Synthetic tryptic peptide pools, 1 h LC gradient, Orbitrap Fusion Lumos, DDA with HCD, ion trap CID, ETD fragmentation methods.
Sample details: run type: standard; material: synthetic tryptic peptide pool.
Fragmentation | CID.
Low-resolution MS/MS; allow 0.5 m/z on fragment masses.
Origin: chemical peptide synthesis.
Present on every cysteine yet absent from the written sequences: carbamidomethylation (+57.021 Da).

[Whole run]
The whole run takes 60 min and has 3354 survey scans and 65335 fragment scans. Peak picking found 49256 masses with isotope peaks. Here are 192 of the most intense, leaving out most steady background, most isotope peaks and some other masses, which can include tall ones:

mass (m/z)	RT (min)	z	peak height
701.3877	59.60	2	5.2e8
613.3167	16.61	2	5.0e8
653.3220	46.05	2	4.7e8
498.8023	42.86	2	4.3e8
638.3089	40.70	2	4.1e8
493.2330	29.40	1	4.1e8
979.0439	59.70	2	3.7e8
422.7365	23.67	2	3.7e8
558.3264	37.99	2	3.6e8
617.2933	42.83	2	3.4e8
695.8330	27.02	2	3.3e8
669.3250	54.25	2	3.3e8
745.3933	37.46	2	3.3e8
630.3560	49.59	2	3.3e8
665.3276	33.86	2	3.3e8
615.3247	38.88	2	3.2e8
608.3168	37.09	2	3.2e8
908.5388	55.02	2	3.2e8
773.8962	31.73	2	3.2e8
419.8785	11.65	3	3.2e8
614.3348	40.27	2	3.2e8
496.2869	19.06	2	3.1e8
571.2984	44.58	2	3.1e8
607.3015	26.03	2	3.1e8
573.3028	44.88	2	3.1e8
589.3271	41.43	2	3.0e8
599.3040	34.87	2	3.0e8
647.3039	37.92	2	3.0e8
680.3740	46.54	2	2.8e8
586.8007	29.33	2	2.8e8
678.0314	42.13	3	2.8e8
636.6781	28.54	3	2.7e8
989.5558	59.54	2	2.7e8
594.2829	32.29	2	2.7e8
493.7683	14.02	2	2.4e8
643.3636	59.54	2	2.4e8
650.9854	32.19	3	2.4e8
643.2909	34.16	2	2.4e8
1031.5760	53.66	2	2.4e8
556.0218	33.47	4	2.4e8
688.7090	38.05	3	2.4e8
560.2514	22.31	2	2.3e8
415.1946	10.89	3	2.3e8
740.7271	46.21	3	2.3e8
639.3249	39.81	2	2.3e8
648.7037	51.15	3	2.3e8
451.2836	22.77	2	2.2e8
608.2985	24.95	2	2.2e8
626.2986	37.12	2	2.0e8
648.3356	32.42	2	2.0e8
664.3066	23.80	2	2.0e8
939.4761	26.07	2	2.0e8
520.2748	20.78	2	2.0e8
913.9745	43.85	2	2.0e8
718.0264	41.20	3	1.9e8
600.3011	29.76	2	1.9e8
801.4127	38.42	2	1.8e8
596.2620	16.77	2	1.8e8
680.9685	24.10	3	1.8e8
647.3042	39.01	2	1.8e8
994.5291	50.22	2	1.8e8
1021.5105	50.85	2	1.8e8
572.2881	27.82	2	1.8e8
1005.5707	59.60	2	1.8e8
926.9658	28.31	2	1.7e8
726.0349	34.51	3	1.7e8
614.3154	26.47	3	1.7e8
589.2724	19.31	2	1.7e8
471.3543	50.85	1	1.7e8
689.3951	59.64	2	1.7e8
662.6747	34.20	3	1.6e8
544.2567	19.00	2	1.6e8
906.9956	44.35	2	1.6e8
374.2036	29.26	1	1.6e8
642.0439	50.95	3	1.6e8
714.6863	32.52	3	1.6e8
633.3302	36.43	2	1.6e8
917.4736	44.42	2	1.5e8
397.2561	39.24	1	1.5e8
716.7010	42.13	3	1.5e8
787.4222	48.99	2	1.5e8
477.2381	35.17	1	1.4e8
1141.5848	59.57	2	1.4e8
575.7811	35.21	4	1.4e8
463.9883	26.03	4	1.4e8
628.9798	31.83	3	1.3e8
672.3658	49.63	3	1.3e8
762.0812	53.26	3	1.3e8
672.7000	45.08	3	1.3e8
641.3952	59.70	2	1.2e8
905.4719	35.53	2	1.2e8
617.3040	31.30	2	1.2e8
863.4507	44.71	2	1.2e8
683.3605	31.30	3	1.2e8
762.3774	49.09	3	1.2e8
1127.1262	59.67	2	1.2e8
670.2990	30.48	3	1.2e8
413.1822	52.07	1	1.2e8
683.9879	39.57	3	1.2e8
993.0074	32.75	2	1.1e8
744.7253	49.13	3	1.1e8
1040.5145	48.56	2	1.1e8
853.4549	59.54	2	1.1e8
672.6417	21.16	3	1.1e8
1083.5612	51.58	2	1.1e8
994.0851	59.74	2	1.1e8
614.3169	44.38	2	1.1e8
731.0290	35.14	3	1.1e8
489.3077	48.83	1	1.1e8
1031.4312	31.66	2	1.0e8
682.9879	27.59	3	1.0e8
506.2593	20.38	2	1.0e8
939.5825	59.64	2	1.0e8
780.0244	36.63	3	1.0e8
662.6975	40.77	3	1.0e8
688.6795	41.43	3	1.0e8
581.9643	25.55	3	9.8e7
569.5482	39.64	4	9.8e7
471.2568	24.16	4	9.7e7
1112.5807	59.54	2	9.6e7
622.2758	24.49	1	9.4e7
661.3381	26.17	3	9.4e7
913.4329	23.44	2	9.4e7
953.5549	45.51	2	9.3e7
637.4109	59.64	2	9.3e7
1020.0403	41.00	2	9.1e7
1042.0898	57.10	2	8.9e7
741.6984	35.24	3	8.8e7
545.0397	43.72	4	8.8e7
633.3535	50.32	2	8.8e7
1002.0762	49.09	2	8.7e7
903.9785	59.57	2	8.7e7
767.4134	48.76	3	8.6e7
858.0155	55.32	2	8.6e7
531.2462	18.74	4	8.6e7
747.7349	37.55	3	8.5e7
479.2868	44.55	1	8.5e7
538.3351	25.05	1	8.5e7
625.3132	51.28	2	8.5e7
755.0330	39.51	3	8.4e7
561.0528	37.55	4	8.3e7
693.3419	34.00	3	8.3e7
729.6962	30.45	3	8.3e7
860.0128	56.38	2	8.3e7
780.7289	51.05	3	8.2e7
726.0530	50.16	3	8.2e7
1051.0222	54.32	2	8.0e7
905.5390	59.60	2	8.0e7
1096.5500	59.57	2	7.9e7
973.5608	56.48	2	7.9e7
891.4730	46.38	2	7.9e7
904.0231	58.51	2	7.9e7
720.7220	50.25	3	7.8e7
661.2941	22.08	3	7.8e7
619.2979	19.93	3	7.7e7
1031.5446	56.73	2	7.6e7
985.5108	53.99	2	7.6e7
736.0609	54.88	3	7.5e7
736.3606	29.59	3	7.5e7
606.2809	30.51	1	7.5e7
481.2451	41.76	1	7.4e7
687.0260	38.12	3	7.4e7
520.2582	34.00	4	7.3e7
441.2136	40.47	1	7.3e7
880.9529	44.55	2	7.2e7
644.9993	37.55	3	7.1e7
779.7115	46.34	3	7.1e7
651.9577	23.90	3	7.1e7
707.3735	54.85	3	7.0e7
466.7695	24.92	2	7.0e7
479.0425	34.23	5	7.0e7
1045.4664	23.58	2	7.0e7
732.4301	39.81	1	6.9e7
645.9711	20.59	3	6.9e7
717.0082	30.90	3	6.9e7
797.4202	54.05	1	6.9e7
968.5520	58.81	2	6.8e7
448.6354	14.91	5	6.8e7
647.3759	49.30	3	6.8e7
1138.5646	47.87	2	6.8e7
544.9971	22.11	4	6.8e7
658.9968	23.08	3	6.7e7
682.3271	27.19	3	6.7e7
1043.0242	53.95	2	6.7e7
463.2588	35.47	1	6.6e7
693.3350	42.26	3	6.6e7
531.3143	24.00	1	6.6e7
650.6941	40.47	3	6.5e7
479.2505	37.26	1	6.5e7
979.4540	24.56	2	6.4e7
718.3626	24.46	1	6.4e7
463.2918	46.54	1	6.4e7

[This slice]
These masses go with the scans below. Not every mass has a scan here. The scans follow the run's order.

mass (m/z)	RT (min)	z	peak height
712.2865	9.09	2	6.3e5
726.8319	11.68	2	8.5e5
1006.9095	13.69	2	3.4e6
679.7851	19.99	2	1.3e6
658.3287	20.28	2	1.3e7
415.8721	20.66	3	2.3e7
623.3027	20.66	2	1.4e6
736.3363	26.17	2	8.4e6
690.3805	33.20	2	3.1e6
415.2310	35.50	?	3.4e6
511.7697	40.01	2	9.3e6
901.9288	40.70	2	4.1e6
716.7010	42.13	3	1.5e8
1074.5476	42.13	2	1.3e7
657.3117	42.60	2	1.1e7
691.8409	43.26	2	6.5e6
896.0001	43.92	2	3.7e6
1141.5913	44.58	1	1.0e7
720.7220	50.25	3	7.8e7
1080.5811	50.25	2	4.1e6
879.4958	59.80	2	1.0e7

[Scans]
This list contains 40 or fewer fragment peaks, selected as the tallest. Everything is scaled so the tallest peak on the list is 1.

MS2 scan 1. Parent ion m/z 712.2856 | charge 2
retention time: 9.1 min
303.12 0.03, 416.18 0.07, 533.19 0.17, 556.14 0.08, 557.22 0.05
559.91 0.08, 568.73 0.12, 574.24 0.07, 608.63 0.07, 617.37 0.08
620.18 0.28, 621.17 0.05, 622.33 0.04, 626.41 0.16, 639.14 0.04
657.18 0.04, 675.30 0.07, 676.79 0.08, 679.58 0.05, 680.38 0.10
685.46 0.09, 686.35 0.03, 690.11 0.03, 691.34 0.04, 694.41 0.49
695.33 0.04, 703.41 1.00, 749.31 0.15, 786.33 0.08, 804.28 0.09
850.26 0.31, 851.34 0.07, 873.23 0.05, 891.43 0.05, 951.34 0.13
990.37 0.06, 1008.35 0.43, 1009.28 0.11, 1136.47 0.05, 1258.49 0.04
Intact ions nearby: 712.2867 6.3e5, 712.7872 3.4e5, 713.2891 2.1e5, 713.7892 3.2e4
Assignments:
303.12  y2+ +HM[Oxidation]
533.19  y4+ +TE
620.18  y5+ +S
749.31  y6+ +E
850.26  y7+ +T
951.34  y8+ +T
1008.35  y9+ +G
1136.47  y10+ +Q
568.73  y10++
626.41  y11++ +D
676.79  y12++ +T
416.18  b4+
574.24  b6+ +GT
675.30  b7+ +T
804.28  b8+ +E
891.43  b9+ +S
1258.49  b12+ +TEH
990.37  y9-H2O+
617.37  y11-H2O++
556.14  b6-H2O+
657.18  b7-H2O+
786.33  b8-H2O+
873.23  b9-H2O+
703.41  precursor-H2O++
621.17  y5+ M+1
851.34  y7+ M+1
1009.28  y9+ M+1
Peptide candidates:
* ATDQGTTESTEHM[Oxidation], probability 0.99

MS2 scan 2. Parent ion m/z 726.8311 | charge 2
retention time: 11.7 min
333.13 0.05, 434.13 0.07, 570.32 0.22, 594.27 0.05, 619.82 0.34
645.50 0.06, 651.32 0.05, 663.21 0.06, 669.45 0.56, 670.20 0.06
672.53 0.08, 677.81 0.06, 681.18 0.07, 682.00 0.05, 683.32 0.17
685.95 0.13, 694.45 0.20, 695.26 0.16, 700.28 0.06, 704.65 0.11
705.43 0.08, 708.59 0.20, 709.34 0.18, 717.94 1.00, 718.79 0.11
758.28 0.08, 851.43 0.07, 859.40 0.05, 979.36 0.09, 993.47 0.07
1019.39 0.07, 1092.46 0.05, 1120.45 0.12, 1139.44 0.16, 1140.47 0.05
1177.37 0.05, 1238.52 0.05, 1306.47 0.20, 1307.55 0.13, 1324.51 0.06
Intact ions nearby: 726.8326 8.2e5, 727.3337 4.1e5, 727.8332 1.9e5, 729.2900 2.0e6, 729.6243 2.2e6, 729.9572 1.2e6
Assignments:
333.13  y3+ +GEK
434.13  y4+ +T
594.27  y5+ +C
695.26  y6+ +T
851.43  y7+ +R
979.36  y8+ +Q
1139.44  y9+ +C
570.32  y9++
1238.52  y10+ +V
619.82  y10++
669.45  y11++ +V
758.28  b6+
859.40  b7+ +T
1019.39  b8+ +C
1120.45  b9+ +T
1177.37  b10+ +G
1306.47  b11+ +E
1092.46  a9+
717.94  precursor-H2O++
1140.47  y9+ M+1
1307.55  b11+ M+1
Peptide candidates:
* DVVCQRTCTGEK, probability 0.99

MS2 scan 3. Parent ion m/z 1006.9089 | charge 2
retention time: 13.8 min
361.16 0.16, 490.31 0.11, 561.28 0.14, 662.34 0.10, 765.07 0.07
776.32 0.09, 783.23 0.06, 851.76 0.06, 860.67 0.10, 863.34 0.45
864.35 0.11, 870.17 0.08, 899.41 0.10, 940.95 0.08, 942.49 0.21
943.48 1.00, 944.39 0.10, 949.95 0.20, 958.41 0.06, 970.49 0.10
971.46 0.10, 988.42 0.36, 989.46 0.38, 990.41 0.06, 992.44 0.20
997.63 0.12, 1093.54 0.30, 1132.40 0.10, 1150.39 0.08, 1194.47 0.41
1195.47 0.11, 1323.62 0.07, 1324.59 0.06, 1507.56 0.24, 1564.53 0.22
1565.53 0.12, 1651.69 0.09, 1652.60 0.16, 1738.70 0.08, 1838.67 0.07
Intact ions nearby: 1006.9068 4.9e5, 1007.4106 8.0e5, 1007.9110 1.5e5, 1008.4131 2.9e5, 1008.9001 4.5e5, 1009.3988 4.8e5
Assignments:
361.16  y3+ +GER
490.31  y4+ +E
561.28  y5+ +A
776.32  y7+ +NT
863.34  y8+ +S
992.44  y9+ +E
1093.54  y10+ +T
1194.47  y11+ +T
1323.62  y12+ +E
1507.56  y14+ +PS
1564.53  y15+ +G
783.23  y15++
1651.69  y16+ +S
1738.70  y17+ +S
870.17  y17++
949.95  y18++ +C
1150.39  b11+
1652.60  b16+
1838.67  b18+ +GE
940.95  y18-H2O++
1132.40  b11-H2O+
662.34  y6+ or y12++
997.63  precursor-H2O++
864.35  y8+ M+1
1195.47  y11+ M+1
1324.59  y12+ M+1
1565.53  y15+ M+1
Peptide candidates:
* NCSSGPSETTESNTAEGER, probability 0.99

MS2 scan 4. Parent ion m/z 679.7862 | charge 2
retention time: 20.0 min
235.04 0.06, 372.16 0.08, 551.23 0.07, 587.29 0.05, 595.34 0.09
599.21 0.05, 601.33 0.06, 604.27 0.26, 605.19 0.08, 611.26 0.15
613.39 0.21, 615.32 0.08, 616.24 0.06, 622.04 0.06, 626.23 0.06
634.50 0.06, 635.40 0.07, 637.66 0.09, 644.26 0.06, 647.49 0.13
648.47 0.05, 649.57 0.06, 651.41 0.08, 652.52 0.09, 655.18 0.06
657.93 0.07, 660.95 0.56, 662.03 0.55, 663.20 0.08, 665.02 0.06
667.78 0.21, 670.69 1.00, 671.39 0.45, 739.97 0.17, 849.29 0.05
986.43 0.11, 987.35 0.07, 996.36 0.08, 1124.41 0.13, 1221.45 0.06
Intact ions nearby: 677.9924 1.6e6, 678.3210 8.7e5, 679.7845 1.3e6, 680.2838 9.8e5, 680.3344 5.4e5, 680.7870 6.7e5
Assignments:
647.49  y5+
1124.41  y9+
1221.45  y10+ +P
611.26  y10++
235.04  b2+ +HP
849.29  b7+
996.36  b8+ +F
613.39  b10++ +TQ
604.27  b10-H2O++
670.69  precursor-H2O++
648.47  y5+ M+1
Peptide candidates:
* HPVMCSHFTQD, probability 0.99

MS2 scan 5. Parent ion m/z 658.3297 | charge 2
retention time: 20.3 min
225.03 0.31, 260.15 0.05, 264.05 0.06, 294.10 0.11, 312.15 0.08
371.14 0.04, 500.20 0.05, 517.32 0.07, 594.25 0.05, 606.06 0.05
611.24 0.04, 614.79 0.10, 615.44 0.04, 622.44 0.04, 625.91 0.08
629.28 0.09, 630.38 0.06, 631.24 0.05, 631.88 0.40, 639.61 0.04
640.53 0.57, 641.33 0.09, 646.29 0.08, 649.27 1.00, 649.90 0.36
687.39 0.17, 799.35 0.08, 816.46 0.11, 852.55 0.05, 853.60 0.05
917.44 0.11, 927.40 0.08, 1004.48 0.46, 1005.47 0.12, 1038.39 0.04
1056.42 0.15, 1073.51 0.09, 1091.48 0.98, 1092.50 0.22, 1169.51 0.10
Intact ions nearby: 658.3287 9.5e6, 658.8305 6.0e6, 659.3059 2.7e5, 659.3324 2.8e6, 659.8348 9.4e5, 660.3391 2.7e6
Assignments:
260.15  y2+ +LK
517.32  y4+ +QE
630.38  y5+ +L
687.39  y6+ +G
816.46  y7+ +E
917.44  y8+ +T
1004.48  y9+ +S
1091.48  y10+ +S
614.79  y11++ +H
225.03  b2+ +SH
312.15  b3+ +S
500.20  b5+ +ST
629.28  b6+ +E
799.35  b8+ +GL
927.40  b9+ +Q
1056.42  b10+ +E
1169.51  b11+ +L
1073.51  y10-H2O+
294.10  b3-H2O+
611.24  b6-H2O+
1038.39  b10-H2O+
649.27  precursor-H2O++
1005.47  y9+ M+1
1092.50  y10+ M+1
Peptide candidates:
* SHSSTEGLQELK, probability 0.99

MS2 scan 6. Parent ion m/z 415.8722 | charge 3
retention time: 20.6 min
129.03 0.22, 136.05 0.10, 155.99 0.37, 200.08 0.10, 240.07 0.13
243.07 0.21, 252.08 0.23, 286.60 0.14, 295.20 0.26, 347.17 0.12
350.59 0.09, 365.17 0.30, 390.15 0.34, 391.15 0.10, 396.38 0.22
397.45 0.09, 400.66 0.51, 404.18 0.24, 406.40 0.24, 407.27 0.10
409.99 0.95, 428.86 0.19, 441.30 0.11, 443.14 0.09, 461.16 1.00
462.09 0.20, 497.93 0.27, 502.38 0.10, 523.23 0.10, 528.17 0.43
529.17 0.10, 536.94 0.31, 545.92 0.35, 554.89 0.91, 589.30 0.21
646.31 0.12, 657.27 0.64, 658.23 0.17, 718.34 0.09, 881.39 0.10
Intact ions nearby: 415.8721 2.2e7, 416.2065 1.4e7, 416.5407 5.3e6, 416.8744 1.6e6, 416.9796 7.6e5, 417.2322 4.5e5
Assignments:
155.99  y1+ +H
243.07  y2+ +S
390.15  y3+ +F
461.16  y4+ +A
589.30  y5+ +K
295.20  y5++
718.34  y6+ +E
881.39  y7+ +Y
441.30  y7++
497.93  y8++ +I
554.89  y9++ +N
252.08  b2+ +HN
365.17  b3+ +I
528.17  b4+ +Y
657.27  b5+ +E
428.86  b7++ +KA
502.38  b8++ +F
545.92  b9++ +S
443.14  y4-H2O+
347.17  b3-H2O+
536.94  b9-H2O++
409.99  precursor-H2O+++
136.05  imm(Y)
391.15  y3+ M+1
462.09  y4+ M+1
529.17  b4+ M+1
658.23  b5+ M+1
Peptide candidates:
* HNIYEKAFSH, probability 0.99

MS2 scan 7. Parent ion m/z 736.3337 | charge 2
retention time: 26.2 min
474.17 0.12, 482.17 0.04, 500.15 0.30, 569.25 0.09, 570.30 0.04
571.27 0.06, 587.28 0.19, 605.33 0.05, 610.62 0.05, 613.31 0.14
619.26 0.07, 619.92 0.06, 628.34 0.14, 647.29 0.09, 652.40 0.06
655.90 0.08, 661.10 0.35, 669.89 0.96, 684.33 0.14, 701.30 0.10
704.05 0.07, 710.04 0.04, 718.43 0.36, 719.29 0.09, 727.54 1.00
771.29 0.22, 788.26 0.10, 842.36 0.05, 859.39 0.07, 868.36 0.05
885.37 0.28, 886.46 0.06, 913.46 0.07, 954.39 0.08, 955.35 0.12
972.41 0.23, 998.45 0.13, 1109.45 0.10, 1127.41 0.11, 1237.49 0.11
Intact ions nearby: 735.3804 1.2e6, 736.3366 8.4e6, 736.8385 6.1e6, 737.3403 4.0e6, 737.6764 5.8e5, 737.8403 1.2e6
Assignments:
500.15  y4+
613.31  y5+ +L
684.33  y6+ +A
771.29  y7+ +S
885.37  y8+ +N
998.45  y9+ +L
1127.41  y10+ +E
628.34  y11++ +Q
474.17  b4+
587.28  b5+ +L
701.30  b6+ +N
788.26  b7+ +S
859.39  b8+ +A
972.41  b9+ +L
1109.45  b10+ +H
1237.49  b11+ +Q
482.17  y4-H2O+
868.36  y8-NH3+
569.25  b5-H2O+
842.36  b8-NH3+
954.39  b9-H2O+
955.35  b9-NH3+
669.89  b12++ or y12-H2O++
727.54  precursor-H2O++
886.46  y8+ M+1
Peptide candidates:
* DTQELNSALHQTD, probability 0.90

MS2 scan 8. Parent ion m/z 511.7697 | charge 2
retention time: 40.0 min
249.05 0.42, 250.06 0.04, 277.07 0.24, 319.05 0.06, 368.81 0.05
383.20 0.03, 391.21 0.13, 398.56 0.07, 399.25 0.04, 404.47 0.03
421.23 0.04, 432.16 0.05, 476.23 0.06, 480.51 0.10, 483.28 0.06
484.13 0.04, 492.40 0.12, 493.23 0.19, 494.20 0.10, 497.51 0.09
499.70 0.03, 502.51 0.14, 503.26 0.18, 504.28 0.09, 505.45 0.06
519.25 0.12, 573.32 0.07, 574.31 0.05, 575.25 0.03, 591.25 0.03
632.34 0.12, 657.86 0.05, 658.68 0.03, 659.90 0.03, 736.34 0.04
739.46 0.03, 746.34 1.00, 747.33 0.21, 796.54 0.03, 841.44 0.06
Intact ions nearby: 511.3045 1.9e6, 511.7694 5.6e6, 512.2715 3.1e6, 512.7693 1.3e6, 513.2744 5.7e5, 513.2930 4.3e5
Assignments:
319.05  y2+ +HY
432.16  y3+ +L
519.25  y4+ +S
632.34  y5+ +L
746.34  y6+ +N
277.07  b2+ +YI
391.21  b3+ +N
504.28  b4+ +L
591.25  b5+ +S
573.32  b5-H2O+
249.05  a2+
476.23  a4+
502.51  precursor-H2O++
747.33  y6+ M+1
Peptide candidates:
* YINLSLHY, probability 0.99

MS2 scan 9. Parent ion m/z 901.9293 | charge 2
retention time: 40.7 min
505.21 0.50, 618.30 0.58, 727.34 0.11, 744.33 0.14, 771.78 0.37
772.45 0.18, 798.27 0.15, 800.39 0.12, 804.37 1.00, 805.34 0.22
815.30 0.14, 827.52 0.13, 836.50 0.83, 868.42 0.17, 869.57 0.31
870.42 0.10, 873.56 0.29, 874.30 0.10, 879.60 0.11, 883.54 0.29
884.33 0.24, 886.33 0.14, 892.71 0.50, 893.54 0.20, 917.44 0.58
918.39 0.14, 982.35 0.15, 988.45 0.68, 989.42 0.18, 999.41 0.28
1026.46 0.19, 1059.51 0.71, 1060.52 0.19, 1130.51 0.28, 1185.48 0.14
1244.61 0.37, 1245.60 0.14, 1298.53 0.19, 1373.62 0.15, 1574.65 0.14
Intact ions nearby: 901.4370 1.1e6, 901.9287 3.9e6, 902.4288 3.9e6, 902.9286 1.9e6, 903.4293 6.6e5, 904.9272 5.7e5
Assignments:
505.21  y5+
618.30  y6+ +I
804.37  y7+ +W
917.44  y8+ +L
988.45  y9+ +A
1059.51  y10+ +A
1130.51  y11+ +A
1244.61  y12+ +N
1373.62  y13+ +E
1574.65  y16+ +GGS
836.50  y17++ +P
827.52  y17-H2O++
892.71  precursor-NH3++
805.34  y7+ M+1
918.39  y8+ M+1
989.42  y9+ M+1
1060.52  y10+ M+1
1245.60  y12+ M+1
Peptide candidates:
* EPGGSENAAALWISEGGR selected as M+2, probability 0.99

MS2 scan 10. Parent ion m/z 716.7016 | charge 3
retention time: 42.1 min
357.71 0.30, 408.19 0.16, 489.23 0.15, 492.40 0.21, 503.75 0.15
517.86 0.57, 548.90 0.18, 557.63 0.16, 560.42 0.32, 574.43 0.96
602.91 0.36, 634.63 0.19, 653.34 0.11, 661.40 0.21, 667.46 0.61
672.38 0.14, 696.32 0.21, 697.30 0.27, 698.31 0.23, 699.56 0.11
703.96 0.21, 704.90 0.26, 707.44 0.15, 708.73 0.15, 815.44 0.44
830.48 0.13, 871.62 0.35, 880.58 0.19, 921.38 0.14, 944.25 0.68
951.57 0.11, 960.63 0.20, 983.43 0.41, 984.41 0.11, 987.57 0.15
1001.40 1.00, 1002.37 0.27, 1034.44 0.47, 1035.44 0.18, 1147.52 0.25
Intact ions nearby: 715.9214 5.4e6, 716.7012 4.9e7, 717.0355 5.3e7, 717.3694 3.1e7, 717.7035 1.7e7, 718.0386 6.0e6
Assignments:
489.23  y4+
357.71  y6++ +PQ
815.44  y7+ +T
408.19  y7++
1001.40  y9+ +GE
557.63  y10++ +L
880.58  y16++
960.63  y17++ +C
921.38  b8+
1034.44  b9+ +I
517.86  b9++
1147.52  b10+ +L
574.43  b10++
602.91  b11++ +G
667.46  b12++ +E
830.48  b15++ +TPQ
987.57  b18++ +NLS
696.32  y6-H2O+
697.30  y6-NH3+
492.40  y9-H2O++
951.57  y17-H2O++
548.90  y10-H2O++ or y15-H2O+++
944.25  b17++ or y8+
1002.37  y9+ M+1
1035.44  b9+ M+1
Peptide candidates:
* DLCPHLGQILGETPQNLSR, probability 0.99

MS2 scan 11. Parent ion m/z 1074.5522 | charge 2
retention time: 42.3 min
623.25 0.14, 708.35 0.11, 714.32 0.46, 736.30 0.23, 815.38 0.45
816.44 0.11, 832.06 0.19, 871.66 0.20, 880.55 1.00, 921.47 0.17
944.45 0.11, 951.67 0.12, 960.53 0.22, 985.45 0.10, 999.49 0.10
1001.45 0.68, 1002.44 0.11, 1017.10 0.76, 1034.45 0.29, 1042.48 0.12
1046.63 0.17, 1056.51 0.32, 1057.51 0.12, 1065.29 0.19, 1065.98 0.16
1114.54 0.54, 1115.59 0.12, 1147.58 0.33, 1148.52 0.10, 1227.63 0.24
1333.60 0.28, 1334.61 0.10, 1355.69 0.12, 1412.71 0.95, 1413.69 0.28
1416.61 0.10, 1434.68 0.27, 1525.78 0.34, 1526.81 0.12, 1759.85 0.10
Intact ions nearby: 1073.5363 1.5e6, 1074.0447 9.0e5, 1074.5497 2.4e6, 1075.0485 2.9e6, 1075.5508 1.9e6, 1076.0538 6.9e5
The same neutral mass as scan 10, at another charge and at about the same time. The peaks in common include scan 10's b8+, b9+, b10+, y7+, y9+, y16++ and y17++.
Assignments:
714.32  y6+
815.38  y7+ +T
944.45  y8+ +E
1001.45  y9+ +G
1114.54  y10+ +L
1227.63  y11+ +I
1355.69  y12+ +Q
1412.71  y13+ +G
1525.78  y14+ +L
832.06  y15++ +H
1759.85  y16+ +P
880.55  y16++
960.53  y17++ +C
1017.10  y18++ +L
623.25  b5+
736.30  b6+ +L
921.47  b8+ +GQ
1034.45  b9+ +I
1147.58  b10+ +L
1333.60  b12+ +GE
1434.68  b13+ +T
871.66  y16-H2O++
951.67  y17-H2O++
1416.61  b13-H2O+
708.35  a6+
816.44  y7+ M+1
1002.44  y9+ M+1
1115.59  y10+ M+1
1148.52  b10+ M+1
1334.61  b12+ M+1
1413.69  y13+ M+1
1526.81  y14+ M+1
Peptide candidates:
* DLCPHLGQILGETPQNLSR, probability 0.99

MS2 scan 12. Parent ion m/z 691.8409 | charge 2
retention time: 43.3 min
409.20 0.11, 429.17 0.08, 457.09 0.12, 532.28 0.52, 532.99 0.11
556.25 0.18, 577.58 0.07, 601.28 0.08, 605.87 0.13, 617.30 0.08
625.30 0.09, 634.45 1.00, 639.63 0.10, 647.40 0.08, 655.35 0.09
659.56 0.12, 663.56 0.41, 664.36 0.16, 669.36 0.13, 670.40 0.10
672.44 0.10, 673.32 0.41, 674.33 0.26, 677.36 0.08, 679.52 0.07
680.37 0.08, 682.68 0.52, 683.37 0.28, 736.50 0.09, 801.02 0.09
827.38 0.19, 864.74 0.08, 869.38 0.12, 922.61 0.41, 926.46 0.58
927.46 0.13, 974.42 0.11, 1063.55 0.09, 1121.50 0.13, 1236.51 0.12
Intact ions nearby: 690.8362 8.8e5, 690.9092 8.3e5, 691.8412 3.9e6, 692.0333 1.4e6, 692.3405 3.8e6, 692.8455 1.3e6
Assignments:
409.20  y3+ +FDK
556.25  y4+ +F
669.36  y5+ +I
869.38  y7+ +SI
926.46  y8+ +G
1063.55  y9+ +H
532.28  y9++
605.87  y10++ +F
634.45  y11++ +G
457.09  b4+
601.28  b6+ +GS
827.38  b8+ +II
974.42  b9+ +F
1121.50  b10+ +F
1236.51  b11+ +D
625.30  y11-H2O++
429.17  a4+
682.68  precursor-H2O++
927.46  y8+ M+1
Peptide candidates:
* DGFHGSIIFFDK, probability 0.99

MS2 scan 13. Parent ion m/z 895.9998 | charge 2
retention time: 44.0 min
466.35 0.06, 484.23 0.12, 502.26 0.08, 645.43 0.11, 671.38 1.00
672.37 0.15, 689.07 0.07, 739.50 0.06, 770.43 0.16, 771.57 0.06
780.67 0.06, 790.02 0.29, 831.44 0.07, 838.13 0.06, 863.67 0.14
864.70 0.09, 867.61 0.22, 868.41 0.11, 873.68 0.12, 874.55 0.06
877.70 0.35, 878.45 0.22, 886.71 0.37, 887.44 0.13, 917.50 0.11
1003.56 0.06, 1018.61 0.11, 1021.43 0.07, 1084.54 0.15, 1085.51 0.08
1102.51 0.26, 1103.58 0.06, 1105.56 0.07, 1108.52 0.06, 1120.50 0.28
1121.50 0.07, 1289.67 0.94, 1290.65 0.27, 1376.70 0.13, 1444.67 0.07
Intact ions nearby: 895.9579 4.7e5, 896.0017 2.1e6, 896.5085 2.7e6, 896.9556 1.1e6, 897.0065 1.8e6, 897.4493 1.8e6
Assignments:
671.38  y6+
770.43  y7+ +V
917.50  y8+ +F
1018.61  y9+ +T
1105.56  y10+ +S
1289.67  y12+ +PS
645.43  y12++
1376.70  y13+ +S
689.07  y13++
739.50  y14++ +T
790.02  y15++ +T
502.26  b5+
1021.43  b10+
1120.50  b11+ +V
1444.67  b14+ +PNI
484.23  b5-H2O+
1003.56  b10-H2O+
1102.51  b11-H2O+
886.71  precursor-H2O++
672.37  y6+ M+1
771.57  y7+ M+1
1121.50  b11+ M+1
1290.65  y12+ M+1
Peptide candidates:
* IVTTSPSSTFVPNILSK, probability 0.99

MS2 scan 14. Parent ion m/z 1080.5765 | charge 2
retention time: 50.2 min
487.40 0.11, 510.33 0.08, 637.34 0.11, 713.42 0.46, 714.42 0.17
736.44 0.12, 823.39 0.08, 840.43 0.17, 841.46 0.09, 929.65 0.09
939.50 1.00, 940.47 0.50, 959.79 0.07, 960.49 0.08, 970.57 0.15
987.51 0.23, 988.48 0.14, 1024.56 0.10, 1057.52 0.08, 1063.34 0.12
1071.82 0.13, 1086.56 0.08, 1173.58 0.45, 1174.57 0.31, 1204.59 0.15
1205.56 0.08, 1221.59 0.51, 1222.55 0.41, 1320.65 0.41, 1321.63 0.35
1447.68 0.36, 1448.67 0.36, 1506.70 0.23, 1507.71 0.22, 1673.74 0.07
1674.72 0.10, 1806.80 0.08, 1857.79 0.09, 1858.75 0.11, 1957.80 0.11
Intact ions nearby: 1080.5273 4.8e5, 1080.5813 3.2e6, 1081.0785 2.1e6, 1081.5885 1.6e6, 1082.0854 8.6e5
Assignments:
487.40  y5+
713.42  y7+ +PE
939.50  y9+ +PE
1086.56  y10+ +F
1173.58  y11+ +S
1320.65  y12+ +F
1506.70  y13+ +W
959.79  y17++
840.43  b7+
987.51  b8+ +F
1221.59  b10+ +SF
1447.68  b12+ +PE
1673.74  b14+ +PE
1857.79  b16+ +AL
929.65  b16++
637.34  b6-NH3+
823.39  b7-NH3+
970.57  b8-NH3+
1057.52  b9-NH3+
1204.59  b10-NH3+
1071.82  precursor-H2O++
714.42  y7+ M+1
841.46  b7+ M+1
940.47  y9+ M+1
988.48  b8+ M+1
1174.57  y11+ M+1
1205.56  b10-NH3+ M+1
1222.55  b10+ M+1
1321.63  y12+ M+1
1448.67  b12+ M+1
1507.71  y13+ M+1
1858.75  b16+ M+1
Peptide candidates:
* IKLGNQWFSFPEPEALVGK, probability 0.99

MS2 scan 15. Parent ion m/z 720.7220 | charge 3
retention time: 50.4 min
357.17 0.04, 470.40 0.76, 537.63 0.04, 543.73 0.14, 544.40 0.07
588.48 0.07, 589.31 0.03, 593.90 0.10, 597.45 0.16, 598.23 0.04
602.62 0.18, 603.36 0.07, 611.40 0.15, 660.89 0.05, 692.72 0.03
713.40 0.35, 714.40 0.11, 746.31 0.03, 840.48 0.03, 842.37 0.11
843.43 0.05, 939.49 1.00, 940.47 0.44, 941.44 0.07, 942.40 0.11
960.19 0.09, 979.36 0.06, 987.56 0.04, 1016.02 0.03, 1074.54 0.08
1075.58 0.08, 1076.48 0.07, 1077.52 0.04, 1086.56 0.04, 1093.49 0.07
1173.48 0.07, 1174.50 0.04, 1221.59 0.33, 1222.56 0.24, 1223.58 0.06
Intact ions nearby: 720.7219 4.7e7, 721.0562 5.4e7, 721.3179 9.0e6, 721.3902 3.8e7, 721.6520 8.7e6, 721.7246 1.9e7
Same neutral mass as scan 14, in a different charge state and at about the same time. Recurring here: scan 14's b7+, b8+, b10+, y7+, y9+, y10+, y11+ and y17++.
Assignments:
713.40  y7+
357.17  y7++
842.37  y8+ +E
939.49  y9+ +P
470.40  y9++
1086.56  y10+ +F
543.73  y10++
1173.48  y11+ +S
660.89  y12++ +F
960.19  y17++
840.48  b7+
987.56  b8+ +F
1074.54  b9+ +S
1221.59  b10+ +F
611.40  b10++
602.62  b10-H2O++ or b10-NH3++
714.40  y7+ M+1
843.43  y8+ M+1
940.47  y9+ M+1
1174.50  y11+ M+1
1222.56  b10+ M+1
Peptide candidates:
* IKLGNQWFSFPEPEALVGK, probability 0.90

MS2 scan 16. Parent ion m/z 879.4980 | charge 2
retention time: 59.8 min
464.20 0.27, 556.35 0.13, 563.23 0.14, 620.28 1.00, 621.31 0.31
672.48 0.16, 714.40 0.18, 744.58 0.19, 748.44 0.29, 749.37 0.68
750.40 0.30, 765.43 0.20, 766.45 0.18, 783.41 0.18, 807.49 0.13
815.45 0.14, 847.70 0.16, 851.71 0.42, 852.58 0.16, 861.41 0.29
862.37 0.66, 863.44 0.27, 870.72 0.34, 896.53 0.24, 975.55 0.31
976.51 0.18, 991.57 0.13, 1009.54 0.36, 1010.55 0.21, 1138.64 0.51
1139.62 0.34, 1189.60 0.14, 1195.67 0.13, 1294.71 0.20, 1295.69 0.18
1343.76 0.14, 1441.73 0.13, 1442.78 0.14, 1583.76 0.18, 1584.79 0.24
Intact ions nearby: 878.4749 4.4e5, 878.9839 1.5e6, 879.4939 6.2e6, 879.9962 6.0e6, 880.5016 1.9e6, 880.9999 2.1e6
Assignments:
464.20  y4+
563.23  y5+ +V
620.28  y6+ +G
749.37  y7+ +E
862.37  y8+ +L
975.55  y9+ +L
1189.60  y11+ +TL
783.41  b8+
896.53  b9+ +L
1009.54  b10+ +L
1138.64  b11+ +E
1195.67  b12+ +G
1294.71  b13+ +V
1441.73  b14+ +M[Oxidation]
1583.76  b16+ +AA
991.57  b10-H2O+
765.43  b8-H2O+ or y15++
870.72  precursor-H2O++
621.31  y6+ M+1
750.40  y7+ M+1
863.44  y8+ M+1
976.51  y9+ M+1
1010.55  b10+ M+1
1139.62  b11+ M+1
1295.69  b13+ M+1
1442.78  b14+ M+1
Peptide candidates:
* DILGAVTLLLEGVM[Oxidation]AAR, probability 0.99

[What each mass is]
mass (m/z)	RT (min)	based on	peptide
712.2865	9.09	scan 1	ATDQGTTESTEHM[Oxidation]
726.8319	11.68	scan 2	DVVCQRTCTGEK
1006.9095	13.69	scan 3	NCSSGPSETTESNTAEGER
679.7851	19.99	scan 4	HPVMCSHFTQD
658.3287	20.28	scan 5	SHSSTEGLQELK
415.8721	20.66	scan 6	HNIYEKAFSH
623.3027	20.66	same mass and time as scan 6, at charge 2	HNIYEKAFSH
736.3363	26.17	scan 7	DTQELNSALHQTD
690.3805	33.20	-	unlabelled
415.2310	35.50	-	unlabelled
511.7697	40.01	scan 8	YINLSLHY
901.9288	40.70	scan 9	EPGGSENAAALWISEGGR selected as M+2
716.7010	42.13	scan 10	DLCPHLGQILGETPQNLSR
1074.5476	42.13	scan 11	DLCPHLGQILGETPQNLSR
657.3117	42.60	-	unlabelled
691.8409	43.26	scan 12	DGFHGSIIFFDK
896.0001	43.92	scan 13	IVTTSPSSTFVPNILSK
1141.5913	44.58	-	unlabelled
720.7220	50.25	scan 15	IKLGNQWFSFPEPEALVGK
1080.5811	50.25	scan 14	IKLGNQWFSFPEPEALVGK
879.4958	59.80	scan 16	DILGAVTLLLEGVM[Oxidation]AAR